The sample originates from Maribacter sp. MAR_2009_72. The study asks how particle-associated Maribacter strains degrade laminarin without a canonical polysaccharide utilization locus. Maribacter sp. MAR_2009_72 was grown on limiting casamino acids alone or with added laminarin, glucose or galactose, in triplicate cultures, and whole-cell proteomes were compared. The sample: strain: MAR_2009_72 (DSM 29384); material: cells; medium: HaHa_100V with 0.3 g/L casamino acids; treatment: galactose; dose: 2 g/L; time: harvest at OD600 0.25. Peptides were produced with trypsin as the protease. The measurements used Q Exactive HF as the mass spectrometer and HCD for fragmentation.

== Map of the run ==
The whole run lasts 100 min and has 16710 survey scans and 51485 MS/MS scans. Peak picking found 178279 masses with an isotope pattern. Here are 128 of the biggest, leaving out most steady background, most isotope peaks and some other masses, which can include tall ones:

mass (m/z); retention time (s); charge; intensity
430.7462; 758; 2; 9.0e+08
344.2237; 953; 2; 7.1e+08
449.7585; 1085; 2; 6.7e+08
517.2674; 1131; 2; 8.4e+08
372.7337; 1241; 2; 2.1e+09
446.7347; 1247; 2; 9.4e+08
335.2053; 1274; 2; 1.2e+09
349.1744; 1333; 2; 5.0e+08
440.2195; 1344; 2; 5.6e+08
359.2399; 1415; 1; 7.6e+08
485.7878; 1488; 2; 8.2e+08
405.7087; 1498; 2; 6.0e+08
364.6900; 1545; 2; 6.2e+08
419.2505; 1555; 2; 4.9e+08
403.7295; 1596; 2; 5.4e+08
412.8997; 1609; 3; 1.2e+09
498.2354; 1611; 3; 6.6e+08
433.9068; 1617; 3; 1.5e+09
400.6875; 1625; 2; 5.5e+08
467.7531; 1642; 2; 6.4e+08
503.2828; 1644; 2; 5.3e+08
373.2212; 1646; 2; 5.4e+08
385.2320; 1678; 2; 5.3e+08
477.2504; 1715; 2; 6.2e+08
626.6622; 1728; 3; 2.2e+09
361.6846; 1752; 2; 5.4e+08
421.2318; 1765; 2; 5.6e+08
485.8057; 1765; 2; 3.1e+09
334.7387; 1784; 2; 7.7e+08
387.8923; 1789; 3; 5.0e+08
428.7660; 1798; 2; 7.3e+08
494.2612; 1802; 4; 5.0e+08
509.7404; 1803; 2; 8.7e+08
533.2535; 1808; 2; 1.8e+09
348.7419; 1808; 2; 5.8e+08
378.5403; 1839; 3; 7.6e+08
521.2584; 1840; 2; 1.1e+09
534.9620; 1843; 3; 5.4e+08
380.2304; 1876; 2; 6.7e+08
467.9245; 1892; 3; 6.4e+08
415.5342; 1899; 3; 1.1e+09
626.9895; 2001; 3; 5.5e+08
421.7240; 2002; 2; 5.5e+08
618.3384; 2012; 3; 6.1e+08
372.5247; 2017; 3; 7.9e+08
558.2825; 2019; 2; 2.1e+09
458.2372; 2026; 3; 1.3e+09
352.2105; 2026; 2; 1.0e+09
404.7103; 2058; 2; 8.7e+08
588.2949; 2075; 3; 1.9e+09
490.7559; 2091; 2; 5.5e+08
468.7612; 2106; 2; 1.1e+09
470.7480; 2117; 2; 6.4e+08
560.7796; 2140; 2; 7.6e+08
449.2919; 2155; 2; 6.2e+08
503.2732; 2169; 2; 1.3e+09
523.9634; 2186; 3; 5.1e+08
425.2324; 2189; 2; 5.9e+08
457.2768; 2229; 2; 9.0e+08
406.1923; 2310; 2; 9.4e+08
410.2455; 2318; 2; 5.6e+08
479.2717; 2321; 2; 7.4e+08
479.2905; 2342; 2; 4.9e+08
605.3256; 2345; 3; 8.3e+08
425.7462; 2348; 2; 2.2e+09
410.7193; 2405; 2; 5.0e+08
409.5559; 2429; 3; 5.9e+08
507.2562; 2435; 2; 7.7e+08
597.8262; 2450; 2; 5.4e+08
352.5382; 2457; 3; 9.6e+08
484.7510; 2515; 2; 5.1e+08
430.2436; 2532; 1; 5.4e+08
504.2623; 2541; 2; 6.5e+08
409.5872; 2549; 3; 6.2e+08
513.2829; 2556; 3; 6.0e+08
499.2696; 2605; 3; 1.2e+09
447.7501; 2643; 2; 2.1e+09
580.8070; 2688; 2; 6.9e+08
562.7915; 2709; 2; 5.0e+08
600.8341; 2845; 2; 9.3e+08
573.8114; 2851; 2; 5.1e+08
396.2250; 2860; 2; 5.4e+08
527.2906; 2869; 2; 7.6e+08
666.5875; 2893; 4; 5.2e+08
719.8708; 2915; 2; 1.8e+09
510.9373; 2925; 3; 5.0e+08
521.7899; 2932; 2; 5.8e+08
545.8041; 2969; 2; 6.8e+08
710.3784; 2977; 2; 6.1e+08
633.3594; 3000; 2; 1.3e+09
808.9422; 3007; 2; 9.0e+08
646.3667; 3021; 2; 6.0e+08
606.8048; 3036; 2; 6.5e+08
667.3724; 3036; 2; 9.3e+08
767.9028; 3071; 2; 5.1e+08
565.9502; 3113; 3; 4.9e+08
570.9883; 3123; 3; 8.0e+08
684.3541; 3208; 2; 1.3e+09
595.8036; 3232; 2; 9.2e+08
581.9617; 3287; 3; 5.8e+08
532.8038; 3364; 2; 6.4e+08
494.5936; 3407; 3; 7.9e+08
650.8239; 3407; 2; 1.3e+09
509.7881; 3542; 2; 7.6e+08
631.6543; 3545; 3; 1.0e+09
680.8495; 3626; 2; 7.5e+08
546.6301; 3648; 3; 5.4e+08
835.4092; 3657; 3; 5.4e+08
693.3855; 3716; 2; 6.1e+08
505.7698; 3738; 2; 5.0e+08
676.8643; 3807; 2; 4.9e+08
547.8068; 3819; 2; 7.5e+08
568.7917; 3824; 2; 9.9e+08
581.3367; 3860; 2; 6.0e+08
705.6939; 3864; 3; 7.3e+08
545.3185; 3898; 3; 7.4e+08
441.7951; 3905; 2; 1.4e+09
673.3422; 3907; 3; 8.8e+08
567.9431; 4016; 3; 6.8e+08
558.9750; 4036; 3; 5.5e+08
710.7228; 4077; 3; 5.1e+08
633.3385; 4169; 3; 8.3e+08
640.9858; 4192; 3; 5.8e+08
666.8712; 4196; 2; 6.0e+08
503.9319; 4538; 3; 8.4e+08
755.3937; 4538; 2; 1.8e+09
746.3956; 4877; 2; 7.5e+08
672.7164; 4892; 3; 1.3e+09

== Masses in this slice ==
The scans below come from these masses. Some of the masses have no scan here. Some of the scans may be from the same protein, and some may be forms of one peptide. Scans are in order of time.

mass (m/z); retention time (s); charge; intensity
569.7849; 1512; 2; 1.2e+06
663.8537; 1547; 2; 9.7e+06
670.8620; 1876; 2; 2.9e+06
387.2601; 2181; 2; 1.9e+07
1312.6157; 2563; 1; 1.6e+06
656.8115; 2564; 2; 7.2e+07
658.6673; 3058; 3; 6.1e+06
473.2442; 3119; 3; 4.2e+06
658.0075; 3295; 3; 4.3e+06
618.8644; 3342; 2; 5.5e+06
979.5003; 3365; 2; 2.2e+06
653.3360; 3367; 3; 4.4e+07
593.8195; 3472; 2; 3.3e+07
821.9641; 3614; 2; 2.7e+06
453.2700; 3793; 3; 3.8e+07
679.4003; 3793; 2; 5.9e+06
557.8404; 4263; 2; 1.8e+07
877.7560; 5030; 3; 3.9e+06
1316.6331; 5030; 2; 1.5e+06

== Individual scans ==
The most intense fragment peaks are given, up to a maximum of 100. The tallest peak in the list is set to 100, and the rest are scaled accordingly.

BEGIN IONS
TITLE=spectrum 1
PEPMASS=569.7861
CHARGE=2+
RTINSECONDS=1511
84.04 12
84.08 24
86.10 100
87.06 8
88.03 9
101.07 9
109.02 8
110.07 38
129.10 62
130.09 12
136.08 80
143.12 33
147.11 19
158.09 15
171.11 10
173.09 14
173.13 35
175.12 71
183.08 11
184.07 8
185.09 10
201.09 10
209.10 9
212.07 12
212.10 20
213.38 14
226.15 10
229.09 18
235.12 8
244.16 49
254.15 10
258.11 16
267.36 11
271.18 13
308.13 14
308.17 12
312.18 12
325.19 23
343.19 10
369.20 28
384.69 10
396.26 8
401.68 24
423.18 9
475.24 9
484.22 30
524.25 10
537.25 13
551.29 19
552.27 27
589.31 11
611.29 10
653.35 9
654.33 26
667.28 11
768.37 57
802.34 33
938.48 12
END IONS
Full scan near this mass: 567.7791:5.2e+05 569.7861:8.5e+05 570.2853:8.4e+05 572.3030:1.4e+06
Identified fragments:
y1: 175.12
y2: 312.18
y3: 369.20
y4: 484.22
y6: 654.33
y7: 768.37
y7++: 384.69
y9: 938.48
b2: 201.09
b3: 258.11
y1-NH3: 158.09
b2-H2O: 183.08
b6-H2O: 524.25
a2: 173.09
immonium E-H2O: 84.04
immonium L/I: 86.10
immonium N: 87.06
immonium H: 110.07
Suggested sequence: EAGINGLN[+0.9840]GHR
ID confidence: high
Source protein: Phosphoserine aminotransferase (serC, A0ABY0UED4, Maribacter dokdonensis)

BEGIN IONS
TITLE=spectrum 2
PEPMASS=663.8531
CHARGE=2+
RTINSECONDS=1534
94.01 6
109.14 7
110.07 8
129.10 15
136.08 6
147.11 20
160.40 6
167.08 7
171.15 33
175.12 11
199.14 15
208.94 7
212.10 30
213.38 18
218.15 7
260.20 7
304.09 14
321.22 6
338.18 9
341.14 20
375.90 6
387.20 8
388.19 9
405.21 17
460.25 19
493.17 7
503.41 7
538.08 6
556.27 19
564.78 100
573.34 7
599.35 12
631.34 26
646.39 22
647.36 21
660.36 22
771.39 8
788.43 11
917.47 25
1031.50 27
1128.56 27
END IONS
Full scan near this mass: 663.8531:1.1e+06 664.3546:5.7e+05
Identified fragments:
y1: 147.11
y2: 218.15
y4: 460.25
y5: 573.34
y6: 660.36
y7: 788.43
y8: 917.47
y9: 1031.50
y10: 1128.56
y10++: 564.78
b2: 199.14
y1-H2O: 129.10
y7-NH3: 771.39
y10-NH3++: 556.27
a2: 171.15
internal-PN: 212.10
internal-PNE: 341.14
Suggested sequence: VVPNEQSLNQAK
ID confidence: high

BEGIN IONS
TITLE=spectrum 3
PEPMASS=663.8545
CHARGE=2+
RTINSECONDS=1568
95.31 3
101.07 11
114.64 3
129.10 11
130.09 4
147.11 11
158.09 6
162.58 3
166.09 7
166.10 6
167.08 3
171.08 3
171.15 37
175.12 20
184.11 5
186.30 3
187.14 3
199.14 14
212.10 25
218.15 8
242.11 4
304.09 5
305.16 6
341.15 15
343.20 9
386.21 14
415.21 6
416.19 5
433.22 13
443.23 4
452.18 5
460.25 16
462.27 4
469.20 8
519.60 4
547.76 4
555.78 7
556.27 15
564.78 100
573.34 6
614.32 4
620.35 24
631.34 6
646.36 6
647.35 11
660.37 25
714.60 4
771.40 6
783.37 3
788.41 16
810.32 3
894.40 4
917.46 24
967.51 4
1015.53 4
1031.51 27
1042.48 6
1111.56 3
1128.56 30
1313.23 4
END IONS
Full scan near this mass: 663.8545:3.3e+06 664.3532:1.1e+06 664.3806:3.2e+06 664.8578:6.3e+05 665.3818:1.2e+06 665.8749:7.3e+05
Same precursor as scan 2. Recurring here: that scan's y2, y4, y5, y6, y8, y9, y10 and y10++.
Identified fragments:
y1: 147.11
y2: 218.15
y4: 460.25
y5: 573.34
y6: 660.37
y8: 917.46
y9: 1031.51
y10: 1128.56
y10++: 564.78
y11++: 614.32
b2: 199.14
y1-H2O: 129.10
y1-NH3: 130.09
y4-NH3: 443.23
y7-NH3: 771.40
y10-H2O++: 555.78
y10-NH3++: 556.27
a2: 171.15
internal-PN-CO: 184.11
internal-PN: 212.10
internal-PNE: 341.15
internal-PNEQ: 469.20
immonium Q: 101.07
Suggested sequence: VVPNEQSLNQAK
ID confidence: high

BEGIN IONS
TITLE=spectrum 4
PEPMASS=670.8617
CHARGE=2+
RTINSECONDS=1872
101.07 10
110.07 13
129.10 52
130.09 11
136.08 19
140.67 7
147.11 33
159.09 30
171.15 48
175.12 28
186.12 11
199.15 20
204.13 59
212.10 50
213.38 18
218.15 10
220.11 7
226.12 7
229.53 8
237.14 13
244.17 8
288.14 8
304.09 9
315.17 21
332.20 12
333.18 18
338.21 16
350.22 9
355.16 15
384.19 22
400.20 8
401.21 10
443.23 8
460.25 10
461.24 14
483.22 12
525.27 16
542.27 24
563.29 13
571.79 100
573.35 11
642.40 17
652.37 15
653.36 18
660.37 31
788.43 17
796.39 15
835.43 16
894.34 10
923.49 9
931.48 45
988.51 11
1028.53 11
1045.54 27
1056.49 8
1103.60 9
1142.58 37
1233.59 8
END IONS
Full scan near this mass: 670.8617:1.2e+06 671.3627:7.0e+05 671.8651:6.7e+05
Relative to scan 3, the neutral mass is about 14.01 Da heavier. Recurring here: that scan's b2, y1, y2, y4 and y6. Moved by the same mass, divided by the ion's charge: scan 3's y8 to 931.48, y9 to 1045.54, y10 to 1142.58, y10++ to 571.79.
Identified fragments:
y1: 147.11
y2: 218.15
y4: 460.25
y6: 660.37
y7: 788.43
y8: 931.48
y9: 1045.54
y10: 1142.58
y10++: 571.79
b2: 199.15
y1-H2O: 129.10
y1-NH3: 130.09
y4-NH3: 443.23
y10-NH3++: 563.29
a2: 171.15
internal-SLN: 315.17
internal-PNE[+14.0157]: 355.16
internal-PNE[+14.0157]Q: 483.22
immonium Q: 101.07
Suggested sequence: VVPNE[+14.0157]QSLNQAK
ID confidence: fairly high

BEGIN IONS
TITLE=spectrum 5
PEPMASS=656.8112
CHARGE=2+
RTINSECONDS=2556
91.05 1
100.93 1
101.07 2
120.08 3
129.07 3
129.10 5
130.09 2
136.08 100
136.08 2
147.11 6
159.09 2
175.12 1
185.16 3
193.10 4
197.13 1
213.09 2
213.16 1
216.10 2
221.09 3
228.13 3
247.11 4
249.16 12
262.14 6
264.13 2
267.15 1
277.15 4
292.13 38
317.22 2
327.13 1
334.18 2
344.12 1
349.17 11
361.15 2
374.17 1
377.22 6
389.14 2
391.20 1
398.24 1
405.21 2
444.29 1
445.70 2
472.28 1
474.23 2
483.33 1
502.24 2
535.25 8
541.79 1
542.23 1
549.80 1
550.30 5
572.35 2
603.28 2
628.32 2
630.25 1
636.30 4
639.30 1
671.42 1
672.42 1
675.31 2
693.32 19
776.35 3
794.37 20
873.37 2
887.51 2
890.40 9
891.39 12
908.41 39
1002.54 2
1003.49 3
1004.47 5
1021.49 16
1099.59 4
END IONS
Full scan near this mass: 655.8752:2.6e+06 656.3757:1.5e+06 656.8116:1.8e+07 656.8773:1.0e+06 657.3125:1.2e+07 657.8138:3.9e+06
Identified fragments:
y1: 147.11
y2: 262.14
y3: 349.17
y4: 535.25
y5: 636.30
y6: 693.32
y7: 794.37
y8: 908.41
y9: 1021.49
b2: 129.07
b3: 292.13
b4: 405.21
y1-H2O: 129.10
y1-NH3: 130.09
y6-H2O: 675.31
y7-H2O: 776.35
y8-H2O: 890.40
y8-NH3: 891.39
y8-H2O++: 445.70
y9-H2O: 1003.49
y9-NH3: 1004.47
b6-NH3: 603.28
a2: 101.07
a3: 264.13
a4: 377.22
internal-GY-CO: 193.10
internal-NT: 216.10
internal-GY: 221.09
internal-LN: 228.13
internal-YL-CO: 249.16
internal-YL: 277.15
internal-GYL: 334.18
internal-NTGT: 374.17
internal-WSD: 389.14
internal-YLN: 391.20
immonium Y: 136.08
immonium W: 159.09
Suggested sequence: AGYLNTGTWSDK
ID confidence: high
Source protein: Phosphoserine aminotransferase (serC, A0ABY0UED4, Maribacter dokdonensis)

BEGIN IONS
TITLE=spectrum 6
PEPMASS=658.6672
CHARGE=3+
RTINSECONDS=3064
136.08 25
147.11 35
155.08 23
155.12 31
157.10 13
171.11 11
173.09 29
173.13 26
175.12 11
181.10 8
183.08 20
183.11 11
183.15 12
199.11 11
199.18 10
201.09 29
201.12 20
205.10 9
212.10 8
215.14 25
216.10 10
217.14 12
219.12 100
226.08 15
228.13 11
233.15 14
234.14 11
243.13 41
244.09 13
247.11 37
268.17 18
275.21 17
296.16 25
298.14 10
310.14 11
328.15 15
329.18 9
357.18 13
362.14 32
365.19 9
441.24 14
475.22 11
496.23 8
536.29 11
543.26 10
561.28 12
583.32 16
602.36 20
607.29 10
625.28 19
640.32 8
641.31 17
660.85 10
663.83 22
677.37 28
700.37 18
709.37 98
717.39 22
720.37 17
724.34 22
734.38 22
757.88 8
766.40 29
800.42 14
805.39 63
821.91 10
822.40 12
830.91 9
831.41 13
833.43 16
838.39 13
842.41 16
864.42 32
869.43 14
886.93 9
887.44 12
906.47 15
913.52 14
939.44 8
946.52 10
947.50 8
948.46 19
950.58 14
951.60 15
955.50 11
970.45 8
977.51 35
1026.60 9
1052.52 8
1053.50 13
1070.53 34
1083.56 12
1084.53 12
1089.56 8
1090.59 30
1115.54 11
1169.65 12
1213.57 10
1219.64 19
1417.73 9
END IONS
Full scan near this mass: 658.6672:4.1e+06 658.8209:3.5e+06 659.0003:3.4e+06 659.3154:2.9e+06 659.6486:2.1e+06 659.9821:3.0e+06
Identified fragments:
y1: 147.11
y2: 275.21
y5: 602.36
y6: 717.39
y7: 864.42
y8: 977.51
y9: 1090.59
y10: 1219.64
y11++: 660.85
y12: 1417.73
y12++: 709.37
y13++: 766.40
y14++: 830.91
y15++: 887.44
b2: 201.09
y6-NH3: 700.37
y7-CH4SO: 800.42
y9-CH4SO: 1026.60
y12-CH4SO++: 677.37
y13-NH3++: 757.88
y14-H2O++: 821.91
y14-NH3++: 822.40
b2-H2O: 183.08
b3-H2O: 296.16
a2: 173.09
internal-PTE-H2O: 310.14
internal-PTE: 328.15
internal-LEN: 357.18
internal-PTEL: 441.24
y14++ isotope: 831.41
Suggested sequence: EALENPTELLM[+15.9949]DNNVKK
ID confidence: high

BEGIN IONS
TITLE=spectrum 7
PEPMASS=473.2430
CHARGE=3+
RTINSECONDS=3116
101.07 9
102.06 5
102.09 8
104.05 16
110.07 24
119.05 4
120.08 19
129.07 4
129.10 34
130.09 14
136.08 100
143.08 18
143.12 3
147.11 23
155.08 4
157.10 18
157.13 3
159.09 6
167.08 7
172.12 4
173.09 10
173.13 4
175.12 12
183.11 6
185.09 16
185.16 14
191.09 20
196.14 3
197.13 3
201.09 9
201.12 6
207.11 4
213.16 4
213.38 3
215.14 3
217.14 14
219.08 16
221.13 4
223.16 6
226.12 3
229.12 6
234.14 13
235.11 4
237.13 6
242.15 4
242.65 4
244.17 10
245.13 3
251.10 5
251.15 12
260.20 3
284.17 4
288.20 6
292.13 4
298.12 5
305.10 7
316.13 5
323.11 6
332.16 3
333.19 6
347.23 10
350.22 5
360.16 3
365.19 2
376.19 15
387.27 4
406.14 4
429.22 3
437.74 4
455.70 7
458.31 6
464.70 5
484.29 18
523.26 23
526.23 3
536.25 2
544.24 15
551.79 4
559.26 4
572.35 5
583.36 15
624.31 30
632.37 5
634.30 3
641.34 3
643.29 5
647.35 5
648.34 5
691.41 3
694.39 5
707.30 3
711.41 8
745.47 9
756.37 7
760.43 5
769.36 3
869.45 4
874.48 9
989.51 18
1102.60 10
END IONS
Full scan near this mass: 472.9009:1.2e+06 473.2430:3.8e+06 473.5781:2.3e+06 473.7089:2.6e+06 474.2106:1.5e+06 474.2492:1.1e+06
Identified fragments:
y1: 147.11
y2: 234.14
y3: 347.23
y4: 484.29
y4++: 242.65
y5: 583.36
y6: 711.41
y7: 874.48
y7++: 437.74
y8: 989.51
y9: 1102.60
y9++: 551.79
b2: 185.09
b3: 316.13
b4: 429.22
b5: 544.24
b6: 707.30
b9++: 536.25
y1-H2O: 129.10
y1-NH3: 130.09
y6-NH3: 694.39
b2-H2O: 167.08
b3-H2O: 298.12
b5-H2O: 526.23
a2: 157.10
internal-IS-CO: 173.13
internal-IS-H2O: 183.11
internal-SM-CO: 191.09
internal-IS: 201.12
internal-ML-CO: 217.14
internal-SM: 219.08
internal-HI-CO: 223.16
internal-LD: 229.12
internal-VH: 237.13
internal-ML: 245.13
internal-HI: 251.15
internal-YQ: 292.13
internal-SML: 332.16
internal-VHI: 350.22
internal-MLD: 360.16
internal-QVH: 365.19
immonium Q: 101.07
immonium M: 104.05
immonium H: 110.07
immonium Y: 136.08
Suggested sequence: PSMLDYQVHISK
ID confidence: high
Source protein: Phosphoserine aminotransferase (serC, A0ABY0UED4, Maribacter dokdonensis)

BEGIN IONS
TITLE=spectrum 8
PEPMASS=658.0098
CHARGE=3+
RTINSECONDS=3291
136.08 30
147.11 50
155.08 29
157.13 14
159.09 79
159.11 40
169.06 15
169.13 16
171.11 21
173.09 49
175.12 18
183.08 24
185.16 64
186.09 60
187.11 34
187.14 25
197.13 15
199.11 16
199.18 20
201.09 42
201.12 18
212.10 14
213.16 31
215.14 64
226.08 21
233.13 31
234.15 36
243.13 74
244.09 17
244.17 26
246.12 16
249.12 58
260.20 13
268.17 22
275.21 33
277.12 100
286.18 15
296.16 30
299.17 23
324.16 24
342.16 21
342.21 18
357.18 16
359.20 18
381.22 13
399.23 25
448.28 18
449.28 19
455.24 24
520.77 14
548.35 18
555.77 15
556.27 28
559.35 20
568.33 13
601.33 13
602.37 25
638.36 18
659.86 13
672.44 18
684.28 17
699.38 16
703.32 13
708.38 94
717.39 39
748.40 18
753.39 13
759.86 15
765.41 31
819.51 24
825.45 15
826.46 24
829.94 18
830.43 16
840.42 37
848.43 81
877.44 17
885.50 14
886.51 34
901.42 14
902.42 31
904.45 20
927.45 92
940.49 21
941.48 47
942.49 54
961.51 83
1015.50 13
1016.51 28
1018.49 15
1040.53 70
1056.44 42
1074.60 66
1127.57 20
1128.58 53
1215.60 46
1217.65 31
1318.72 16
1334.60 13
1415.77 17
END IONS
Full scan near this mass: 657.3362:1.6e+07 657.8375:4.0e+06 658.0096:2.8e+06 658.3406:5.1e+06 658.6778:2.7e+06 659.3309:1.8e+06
Against scan 6, this peptide measures about 1.97 Da lighter. Shared peaks include that scan's b2, y1, y2, y5 and y6. Moved by the same mass, divided by the ion's charge: that scan's y10 to 1217.65, y11++ to 659.86, y12 to 1415.77, y12++ to 708.38, y13++ to 765.41.
Identified fragments:
y1: 147.11
y2: 275.21
y5: 602.37
y6: 717.39
y6++: 359.20
y7: 848.43
y8: 961.51
y9: 1074.60
y10: 1217.65
y11: 1318.72
y11++: 659.86
y12: 1415.77
y12++: 708.38
y13++: 765.41
b2: 201.09
y6-H2O: 699.38
y7-H2O: 830.43
b2-H2O: 183.08
b3-H2O: 296.16
b16-H2O++: 904.45
a2: 173.09
a3: 286.18
internal-LEN: 357.18
internal-PTE[+14.0157]LL: 568.33
Suggested sequence: EALENPTE[+14.0157]LLMDNNVKK
ID confidence: fairly high

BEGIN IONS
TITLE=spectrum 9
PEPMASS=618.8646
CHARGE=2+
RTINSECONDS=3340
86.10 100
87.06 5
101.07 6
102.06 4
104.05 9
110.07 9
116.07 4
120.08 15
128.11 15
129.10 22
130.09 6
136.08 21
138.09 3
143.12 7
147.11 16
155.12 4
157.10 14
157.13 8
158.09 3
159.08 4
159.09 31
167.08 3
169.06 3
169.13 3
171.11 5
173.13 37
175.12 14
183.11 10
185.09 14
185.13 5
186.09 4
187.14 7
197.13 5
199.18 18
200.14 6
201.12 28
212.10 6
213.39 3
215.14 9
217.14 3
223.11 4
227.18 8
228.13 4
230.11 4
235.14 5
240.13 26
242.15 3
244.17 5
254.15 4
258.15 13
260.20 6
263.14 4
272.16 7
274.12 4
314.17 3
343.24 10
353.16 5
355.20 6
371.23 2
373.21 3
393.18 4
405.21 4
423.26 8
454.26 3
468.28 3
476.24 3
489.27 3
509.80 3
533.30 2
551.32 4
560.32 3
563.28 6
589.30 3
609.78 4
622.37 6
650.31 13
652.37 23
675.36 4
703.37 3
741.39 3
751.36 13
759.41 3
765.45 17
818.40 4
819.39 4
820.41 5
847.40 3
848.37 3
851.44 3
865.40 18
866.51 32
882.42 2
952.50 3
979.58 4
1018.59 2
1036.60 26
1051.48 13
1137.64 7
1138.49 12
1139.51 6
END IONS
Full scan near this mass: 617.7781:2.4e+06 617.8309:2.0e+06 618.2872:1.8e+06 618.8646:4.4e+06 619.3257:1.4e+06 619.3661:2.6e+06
Identified fragments:
y1: 147.11
y2: 260.20
y3: 423.26
y4: 551.32
y5: 652.37
y6: 765.45
y7: 866.51
y8: 979.58
y9: 1036.60
y10: 1137.64
b2: 201.12
b3: 258.15
b4: 371.23
y1-H2O: 129.10
y1-NH3: 130.09
y9-H2O: 1018.59
y9-H2O++: 509.80
y10-H2O++: 560.32
b2-H2O: 183.11
b3-H2O: 240.13
b5-H2O: 454.26
a2: 173.13
a4: 343.24
internal-GL-CO: 143.12
internal-TG: 159.08
internal-GL: 171.11
internal-LT-CO: 187.14
internal-LT-H2O: 197.13
internal-TQ-H2O: 212.10
internal-LT: 215.14
internal-TQ: 230.11
internal-TGL-H2O: 254.15
internal-TGL: 272.16
internal-TGLT: 373.21
internal-TQY: 393.18
immonium L/I: 86.10
immonium Q: 101.07
immonium Y: 136.08
Suggested sequence: VTGLTITQYLK
ID confidence: high
Source protein: Helix-turn-helix domain-containing protein (SAMN05192545_0113, A0ABY0TYQ5, Maribacter dokdonensis)

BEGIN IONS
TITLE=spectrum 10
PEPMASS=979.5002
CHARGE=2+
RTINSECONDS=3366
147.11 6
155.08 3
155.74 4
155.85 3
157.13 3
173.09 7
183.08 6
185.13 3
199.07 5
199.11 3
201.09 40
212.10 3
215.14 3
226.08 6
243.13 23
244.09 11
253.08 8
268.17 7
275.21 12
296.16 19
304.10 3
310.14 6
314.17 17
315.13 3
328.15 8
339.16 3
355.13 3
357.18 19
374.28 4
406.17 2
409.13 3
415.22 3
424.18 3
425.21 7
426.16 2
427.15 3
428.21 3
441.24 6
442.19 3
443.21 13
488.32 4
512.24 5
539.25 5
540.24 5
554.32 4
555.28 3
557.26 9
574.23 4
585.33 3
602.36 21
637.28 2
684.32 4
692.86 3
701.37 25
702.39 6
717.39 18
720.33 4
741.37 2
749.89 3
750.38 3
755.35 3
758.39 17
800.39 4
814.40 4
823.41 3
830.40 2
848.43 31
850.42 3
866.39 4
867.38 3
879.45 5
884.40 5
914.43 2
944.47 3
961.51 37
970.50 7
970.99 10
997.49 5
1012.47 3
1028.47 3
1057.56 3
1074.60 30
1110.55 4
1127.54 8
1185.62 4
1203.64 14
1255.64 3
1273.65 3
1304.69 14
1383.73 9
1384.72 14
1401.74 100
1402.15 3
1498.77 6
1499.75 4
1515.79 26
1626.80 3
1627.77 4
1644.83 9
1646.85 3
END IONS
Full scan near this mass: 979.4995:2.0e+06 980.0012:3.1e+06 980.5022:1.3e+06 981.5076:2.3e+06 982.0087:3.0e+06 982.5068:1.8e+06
Relative to scan 8, this peptide measures about 14.02 Da lighter. Shared peaks include scan 8's b2, y1, y2, y5, y6, y7, y8 and y9. Shifted by that mass, divided by the ion's charge: scan 8's y10 to 1203.64, y11 to 1304.69, y12 to 1401.74, y12++ to 701.37, y13++ to 758.39.
Identified fragments:
y1: 147.11
y2: 275.21
y3: 374.28
y4: 488.32
y5: 602.36
y6: 717.39
y7: 848.43
y8: 961.51
y9: 1074.60
y10: 1203.64
y11: 1304.69
y12: 1401.74
y12++: 701.37
y13: 1515.79
y13++: 758.39
y14: 1644.83
y15++: 879.45
b2: 201.09
b3: 314.17
b4: 443.21
b5: 557.26
b7: 755.35
b8: 884.40
b9: 997.49
y5-NH3: 585.33
y9-NH3: 1057.56
y10-H2O: 1185.62
y12-H2O: 1383.73
y12-NH3: 1384.72
y12-NH3++: 692.86
y13-NH3: 1498.77
y13-NH3++: 749.89
y14-H2O: 1626.80
y14-NH3++: 814.40
b2-H2O: 183.08
b3-H2O: 296.16
b4-H2O: 425.21
b5-H2O: 539.25
b5-NH3: 540.24
b6-NH3: 637.28
b8-H2O: 866.39
b8-NH3: 867.38
a2: 173.09
a4: 415.22
precursor-H2O++: 970.50
precursor-NH3++: 970.99
internal-AL-CO: 157.13
internal-AL: 185.13
internal-PT: 199.11
internal-NP: 212.10
internal-LE-CO: 215.14
internal-EN-H2O: 226.08
internal-LE: 243.13
internal-EN: 244.09
internal-PTE-H2O: 310.14
internal-PTE: 328.15
internal-LEN-H2O: 339.16
internal-LEN: 357.18
internal-ALEN: 428.21
internal-PTEL: 441.24
internal-PTELL: 554.32
Suggested sequence: EALENPTELLMDNNVKK
ID confidence: high

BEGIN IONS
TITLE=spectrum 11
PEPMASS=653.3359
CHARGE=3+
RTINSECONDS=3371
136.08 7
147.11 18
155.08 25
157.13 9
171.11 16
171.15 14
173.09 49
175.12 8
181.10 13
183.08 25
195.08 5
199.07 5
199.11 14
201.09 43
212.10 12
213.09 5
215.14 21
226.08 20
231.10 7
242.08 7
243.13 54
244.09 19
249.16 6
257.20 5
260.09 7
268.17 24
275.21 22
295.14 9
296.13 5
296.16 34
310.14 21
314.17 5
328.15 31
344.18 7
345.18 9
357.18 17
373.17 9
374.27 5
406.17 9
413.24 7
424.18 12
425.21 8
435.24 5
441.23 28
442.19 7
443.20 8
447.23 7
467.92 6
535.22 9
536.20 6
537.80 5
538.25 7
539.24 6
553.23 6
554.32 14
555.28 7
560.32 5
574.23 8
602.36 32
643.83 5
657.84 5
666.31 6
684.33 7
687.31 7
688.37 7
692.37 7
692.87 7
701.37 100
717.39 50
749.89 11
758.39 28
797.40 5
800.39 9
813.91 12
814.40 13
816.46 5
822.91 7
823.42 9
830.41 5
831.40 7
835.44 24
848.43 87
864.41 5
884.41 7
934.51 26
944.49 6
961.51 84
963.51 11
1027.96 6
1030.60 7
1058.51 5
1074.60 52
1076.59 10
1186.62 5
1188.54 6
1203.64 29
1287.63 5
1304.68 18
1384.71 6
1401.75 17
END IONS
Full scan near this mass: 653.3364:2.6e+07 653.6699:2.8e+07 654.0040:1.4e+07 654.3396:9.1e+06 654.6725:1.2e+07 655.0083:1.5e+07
The same neutral mass as scan 10, at another charge and at about the same time. The peaks in common include scan 10's y6, y7, y8, y9, y10, y11, y12++ and y13++.
Identified fragments:
y1: 147.11
y2: 275.21
y3: 374.27
y5: 602.36
y6: 717.39
y7: 848.43
y8: 961.51
y9: 1074.60
y9++: 537.80
y10: 1203.64
y11: 1304.68
y12++: 701.37
y13++: 758.39
y14++: 822.91
b2: 201.09
b3: 314.17
y2-H2O: 257.20
y7-NH3: 831.40
y8-NH3: 944.49
y12-NH3: 1384.71
y12-H2O++: 692.37
y12-NH3++: 692.87
y13-NH3++: 749.89
y14-H2O++: 813.91
y14-NH3++: 814.40
b2-H2O: 183.08
b3-H2O: 296.16
b4-H2O: 425.21
b5-H2O: 539.24
a2: 173.09
internal-PT-CO: 171.11
internal-PT-H2O: 181.10
internal-PT: 199.11
internal-NP: 212.10
internal-TE-H2O: 213.09
internal-LE-CO: 215.14
internal-EN-H2O: 226.08
internal-TE: 231.10
internal-LE: 243.13
internal-EN: 244.09
internal-PTE-H2O: 310.14
internal-PTE: 328.15
internal-TEL: 344.18
internal-LEN: 357.18
internal-PTEL: 441.23
internal-ENPT: 442.19
internal-PTELL: 554.32
y14++ isotope: 823.42
Suggested sequence: EALENPTELLMDNNVKK
ID confidence: high

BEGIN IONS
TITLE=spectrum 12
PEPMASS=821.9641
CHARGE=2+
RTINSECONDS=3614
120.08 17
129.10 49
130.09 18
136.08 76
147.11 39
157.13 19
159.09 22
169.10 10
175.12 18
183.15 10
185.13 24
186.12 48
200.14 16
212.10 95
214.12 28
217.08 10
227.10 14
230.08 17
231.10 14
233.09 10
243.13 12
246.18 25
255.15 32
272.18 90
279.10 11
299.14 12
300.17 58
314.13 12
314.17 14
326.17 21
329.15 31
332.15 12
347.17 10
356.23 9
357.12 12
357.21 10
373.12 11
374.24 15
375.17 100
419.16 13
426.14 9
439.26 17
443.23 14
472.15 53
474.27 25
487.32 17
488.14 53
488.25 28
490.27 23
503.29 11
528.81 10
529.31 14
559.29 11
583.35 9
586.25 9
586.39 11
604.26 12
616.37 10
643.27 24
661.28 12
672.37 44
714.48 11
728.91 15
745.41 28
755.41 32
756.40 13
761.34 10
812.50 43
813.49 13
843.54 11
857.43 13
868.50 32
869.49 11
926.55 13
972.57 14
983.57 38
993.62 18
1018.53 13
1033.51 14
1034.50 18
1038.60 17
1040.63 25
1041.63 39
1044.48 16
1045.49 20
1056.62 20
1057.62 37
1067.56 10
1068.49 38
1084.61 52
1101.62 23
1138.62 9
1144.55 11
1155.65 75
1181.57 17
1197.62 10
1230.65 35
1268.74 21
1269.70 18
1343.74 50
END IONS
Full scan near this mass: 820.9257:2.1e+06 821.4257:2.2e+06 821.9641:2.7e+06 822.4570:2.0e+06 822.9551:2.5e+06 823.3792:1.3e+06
Identified fragments:
y1: 147.11
y2: 246.18
y3: 374.24
y4: 487.32
y5: 586.39
y6: 714.48
y7: 843.54
y8: 972.57
y9: 1101.62
y10: 1230.65
y11: 1343.74
y11++: 672.37
y12++: 728.91
b2: 300.17
y1-H2O: 129.10
y1-NH3: 130.09
y3-H2O: 356.23
y3-NH3: 357.21
a2: 272.18
immonium W: 159.09
Suggested sequence: WLLEEEEKVIQVK
ID confidence: fairly high

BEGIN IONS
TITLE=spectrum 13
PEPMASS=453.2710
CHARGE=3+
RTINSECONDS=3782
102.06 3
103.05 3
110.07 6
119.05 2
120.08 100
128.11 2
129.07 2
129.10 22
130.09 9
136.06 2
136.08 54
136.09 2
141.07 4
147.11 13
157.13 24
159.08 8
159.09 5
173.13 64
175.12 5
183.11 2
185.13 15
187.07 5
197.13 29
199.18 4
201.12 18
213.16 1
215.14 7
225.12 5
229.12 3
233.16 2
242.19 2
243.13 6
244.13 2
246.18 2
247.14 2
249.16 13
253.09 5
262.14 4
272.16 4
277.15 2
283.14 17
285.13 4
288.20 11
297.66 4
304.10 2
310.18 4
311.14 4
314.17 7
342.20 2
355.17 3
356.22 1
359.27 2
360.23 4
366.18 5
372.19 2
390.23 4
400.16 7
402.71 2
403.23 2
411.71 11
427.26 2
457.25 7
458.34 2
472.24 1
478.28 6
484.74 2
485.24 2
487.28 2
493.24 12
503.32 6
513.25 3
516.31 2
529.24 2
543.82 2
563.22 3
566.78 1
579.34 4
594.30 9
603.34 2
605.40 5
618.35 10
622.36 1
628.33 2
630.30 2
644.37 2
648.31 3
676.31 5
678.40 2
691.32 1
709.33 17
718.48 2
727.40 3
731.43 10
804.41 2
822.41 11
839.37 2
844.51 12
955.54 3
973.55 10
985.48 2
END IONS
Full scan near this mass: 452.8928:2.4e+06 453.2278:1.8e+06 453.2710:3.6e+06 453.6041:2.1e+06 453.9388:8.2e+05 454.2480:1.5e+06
Identified fragments:
y1: 147.11
y2: 262.14
y3: 390.23
y4: 503.32
y5: 618.35
y6: 731.43
y7: 844.51
y8: 973.55
y8++: 487.28
y9++: 543.82
y10++: 579.34
b2: 201.12
b3: 272.16
y1-H2O: 129.10
y1-NH3: 130.09
y2-H2O: 244.13
y8-H2O: 955.54
y8-H2O++: 478.28
b2-H2O: 183.11
a2: 173.13
internal-ALE: 314.17
internal-LLD: 342.20
internal-LEL: 356.22
internal-LALE: 427.26
internal-DLKD: 472.24
immonium E: 102.06
Suggested sequence: SLALELLDLKDK
ID confidence: high
Source protein: Phosphoserine aminotransferase (serC, A0ABY0UED4, Maribacter dokdonensis)

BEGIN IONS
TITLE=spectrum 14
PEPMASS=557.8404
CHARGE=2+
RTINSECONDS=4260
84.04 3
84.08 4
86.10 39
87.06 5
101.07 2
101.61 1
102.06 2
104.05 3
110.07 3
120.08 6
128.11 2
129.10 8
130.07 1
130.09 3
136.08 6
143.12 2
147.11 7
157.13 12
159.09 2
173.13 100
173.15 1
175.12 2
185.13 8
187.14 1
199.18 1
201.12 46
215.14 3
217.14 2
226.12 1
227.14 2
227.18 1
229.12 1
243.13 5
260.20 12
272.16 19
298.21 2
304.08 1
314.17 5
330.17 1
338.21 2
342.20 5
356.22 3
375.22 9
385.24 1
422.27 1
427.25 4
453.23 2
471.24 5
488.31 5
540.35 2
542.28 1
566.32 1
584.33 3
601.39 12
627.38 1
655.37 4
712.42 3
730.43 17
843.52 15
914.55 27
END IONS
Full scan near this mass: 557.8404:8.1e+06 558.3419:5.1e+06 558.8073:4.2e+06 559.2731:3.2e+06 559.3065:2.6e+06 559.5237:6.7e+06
Against scan 13, the neutral mass is about 243.12 Da lighter. Recurring here: that scan's b2, b3 and y1. Shifted by that mass: that scan's y4 to 260.20 (y2 here), y5 to 375.22 (y3 here), y6 to 488.31 (y4 here), y7 to 601.39 (y5 here), y8 to 730.43 (y6 here).
Identified fragments:
y1: 147.11
y2: 260.20
y3: 375.22
y4: 488.31
y5: 601.39
y6: 730.43
y7: 843.52
y7++: 422.27
y8: 914.55
b2: 201.12
b3: 272.16
b4: 385.24
b6: 627.38
y1-H2O: 129.10
y1-NH3: 130.09
y6-H2O: 712.42
a2: 173.13
internal-LA-CO: 157.13
internal-LA: 185.13
internal-LL-CO: 199.18
internal-LE-CO: 215.14
internal-LL: 227.18
internal-LD: 229.12
internal-LE: 243.13
internal-LAL: 298.21
internal-ALE: 314.17
internal-LEL-H2O: 338.21
internal-LLD: 342.20
internal-LEL: 356.22
internal-LALE: 427.25
internal-ELLD: 471.24
immonium E-H2O: 84.04
immonium K-NH3: 84.08
immonium L/I: 86.10
immonium E: 102.06
Suggested sequence: SLALELLDLK
ID confidence: high
Source protein: Phosphoserine aminotransferase (serC, A0ABY0UED4, Maribacter dokdonensis)

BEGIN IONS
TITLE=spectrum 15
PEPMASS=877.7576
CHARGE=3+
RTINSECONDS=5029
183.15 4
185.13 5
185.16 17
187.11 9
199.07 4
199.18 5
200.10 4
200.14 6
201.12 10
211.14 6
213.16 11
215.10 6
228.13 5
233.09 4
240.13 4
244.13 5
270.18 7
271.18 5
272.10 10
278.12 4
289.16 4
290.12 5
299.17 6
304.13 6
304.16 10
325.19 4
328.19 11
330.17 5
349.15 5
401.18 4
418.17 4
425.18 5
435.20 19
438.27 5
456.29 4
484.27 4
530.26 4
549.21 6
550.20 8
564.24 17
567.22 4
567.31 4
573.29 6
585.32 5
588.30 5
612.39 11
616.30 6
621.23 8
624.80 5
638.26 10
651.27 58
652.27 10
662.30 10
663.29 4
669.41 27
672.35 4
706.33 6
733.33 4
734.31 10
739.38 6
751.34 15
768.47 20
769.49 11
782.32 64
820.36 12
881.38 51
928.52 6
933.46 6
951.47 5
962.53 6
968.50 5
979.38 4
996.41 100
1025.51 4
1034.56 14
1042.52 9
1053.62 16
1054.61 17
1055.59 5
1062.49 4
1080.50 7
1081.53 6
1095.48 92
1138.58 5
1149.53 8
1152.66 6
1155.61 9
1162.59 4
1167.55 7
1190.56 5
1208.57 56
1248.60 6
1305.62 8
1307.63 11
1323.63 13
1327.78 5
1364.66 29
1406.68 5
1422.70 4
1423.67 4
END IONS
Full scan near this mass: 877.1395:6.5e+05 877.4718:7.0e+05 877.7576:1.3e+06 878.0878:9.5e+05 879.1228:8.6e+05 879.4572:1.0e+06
Identified fragments:
y2: 304.16
y3: 435.20
y4: 564.24
y5: 651.27
y6: 782.32
y7: 881.38
y8: 996.41
y9: 1095.48
y10: 1208.57
y11: 1307.63
y12: 1364.66
b3: 290.12
b5: 567.22
b6: 638.26
b7: 751.34
b9: 951.47
b10: 1080.50
b11: 1167.55
b13: 1323.63
b14: 1422.70
y3-NH3: 418.17
y8-NH3: 979.38
y10-H2O: 1190.56
b3-H2O: 272.10
b5-H2O: 549.21
b5-NH3: 550.20
b6-NH3: 621.23
b7-H2O: 733.33
b7-NH3: 734.31
b8-H2O: 820.36
b9-H2O: 933.46
b10-H2O: 1062.49
b11-H2O: 1149.53
b12-H2O: 1248.60
b13-H2O: 1305.62
internal-AL: 185.13
internal-VL-CO: 185.16
internal-SV: 187.11
internal-LS: 201.12
internal-VL: 213.16
internal-VD: 215.10
internal-SVG: 244.13
internal-GVL: 270.18
internal-YN: 278.12
internal-NAL: 299.17
internal-LVD: 328.19
internal-SLE: 330.17
internal-YNA: 349.15
Suggested sequence: ASMYNALSLESVGVLVDVMSEMER at M+1
ID confidence: high
Source protein: Phosphoserine aminotransferase (serC, A0ABY0UED4, Maribacter dokdonensis)

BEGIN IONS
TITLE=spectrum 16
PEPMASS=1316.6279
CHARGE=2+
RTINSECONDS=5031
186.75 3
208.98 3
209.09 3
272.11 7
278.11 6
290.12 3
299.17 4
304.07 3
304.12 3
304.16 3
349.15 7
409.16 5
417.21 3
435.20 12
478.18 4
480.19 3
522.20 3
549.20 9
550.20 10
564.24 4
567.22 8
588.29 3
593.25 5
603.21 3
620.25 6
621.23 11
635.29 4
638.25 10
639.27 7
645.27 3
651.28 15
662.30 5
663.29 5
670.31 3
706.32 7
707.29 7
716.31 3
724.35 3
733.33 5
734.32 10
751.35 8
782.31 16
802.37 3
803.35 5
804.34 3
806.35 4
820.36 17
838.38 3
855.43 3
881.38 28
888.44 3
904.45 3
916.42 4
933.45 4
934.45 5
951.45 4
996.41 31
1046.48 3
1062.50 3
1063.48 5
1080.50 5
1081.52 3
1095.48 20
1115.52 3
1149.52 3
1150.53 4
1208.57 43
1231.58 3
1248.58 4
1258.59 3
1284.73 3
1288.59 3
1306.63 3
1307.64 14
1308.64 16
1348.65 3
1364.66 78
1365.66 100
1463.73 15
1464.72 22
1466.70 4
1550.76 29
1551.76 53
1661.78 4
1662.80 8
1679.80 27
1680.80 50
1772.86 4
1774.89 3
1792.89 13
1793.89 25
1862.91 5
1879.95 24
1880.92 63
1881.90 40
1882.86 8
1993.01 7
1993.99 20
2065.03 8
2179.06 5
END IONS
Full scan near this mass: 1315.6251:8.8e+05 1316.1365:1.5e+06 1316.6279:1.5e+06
Identified fragments:
y2: 304.16
y3: 435.20
y4: 564.24
y5: 651.28
y6: 782.31
y7: 881.38
y8: 996.41
y9: 1095.48
y10: 1208.57
y11: 1307.64
y12: 1364.66
y13: 1463.73
y14: 1550.76
y15: 1679.80
y16: 1792.89
y17: 1879.95
y18: 1993.01
b3: 290.12
b5: 567.22
b6: 638.25
b7: 751.35
b8: 838.38
b9: 951.45
b10: 1080.50
y15-H2O: 1661.78
y15-NH3: 1662.80
y16-H2O: 1774.89
y16-NH3++: 888.44
y17-NH3: 1862.91
b3-H2O: 272.11
b5-H2O: 549.20
b5-NH3: 550.20
b6-H2O: 620.25
b6-NH3: 621.23
b7-H2O: 733.33
b7-NH3: 734.32
b8-H2O: 820.36
b9-H2O: 933.45
b9-NH3: 934.45
b10-H2O: 1062.50
b10-NH3: 1063.48
b11-H2O: 1149.52
b12-H2O: 1248.58
b21-NH3: 2179.06
precursor-H2O++: 1306.63
internal-YN: 278.11
internal-NAL: 299.17
internal-YNA: 349.15
internal-MYN: 409.16
b11-H2O isotope: 1150.53
y11 isotope: 1308.64
y12 isotope: 1365.66
y13 isotope: 1464.72
y14 isotope: 1551.76
y15 isotope: 1680.80
y16 isotope: 1793.89
Suggested sequence: ASMYNALSLESVGVLVDVMSEMER at M+2
ID confidence: high
Source protein: Phosphoserine aminotransferase (serC, A0ABY0UED4, Maribacter dokdonensis)

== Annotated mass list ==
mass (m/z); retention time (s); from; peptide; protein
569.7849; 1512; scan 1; EAGINGLN[+0.9840]GHR; serC
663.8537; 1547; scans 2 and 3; VVPNEQSLNQAK; -
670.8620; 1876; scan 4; VVPNE[+14.0157]QSLNQAK; -
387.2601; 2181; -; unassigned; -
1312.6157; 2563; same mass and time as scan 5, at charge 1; AGYLNTGTWSDK; serC
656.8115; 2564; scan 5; AGYLNTGTWSDK; serC
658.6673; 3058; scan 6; EALENPTELLM[+15.9949]DNNVKK; -
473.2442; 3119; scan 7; PSMLDYQVHISK; serC
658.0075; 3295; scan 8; EALENPTE[+14.0157]LLMDNNVKK; -
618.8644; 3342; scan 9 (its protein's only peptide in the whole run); VTGLTITQYLK; Helix-turn-helix domain-containing protein (A0ABY0TYQ5) (rests on one peptide)
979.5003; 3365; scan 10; EALENPTELLMDNNVKK; -
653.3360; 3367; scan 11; EALENPTELLMDNNVKK; -
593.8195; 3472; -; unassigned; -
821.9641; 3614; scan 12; WLLEEEEKVIQVK; -
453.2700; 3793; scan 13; SLALELLDLKDK; serC
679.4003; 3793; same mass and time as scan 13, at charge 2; SLALELLDLKDK; serC
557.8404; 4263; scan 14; SLALELLDLK; serC
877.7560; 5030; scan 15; ASMYNALSLESVGVLVDVMSEMER at M+1; serC
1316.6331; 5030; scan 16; ASMYNALSLESVGVLVDVMSEMER at M+2; serC

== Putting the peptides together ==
- Scans 1, 5, 7, 13, 14, 15 and 16: 6 peptides of Phosphoserine aminotransferase (serC, A0ABY0UED4, Maribacter dokdonensis). These scans cover residues 54-65, 92-103, 216-227, 312-322 and 329-352 of its 354 residues.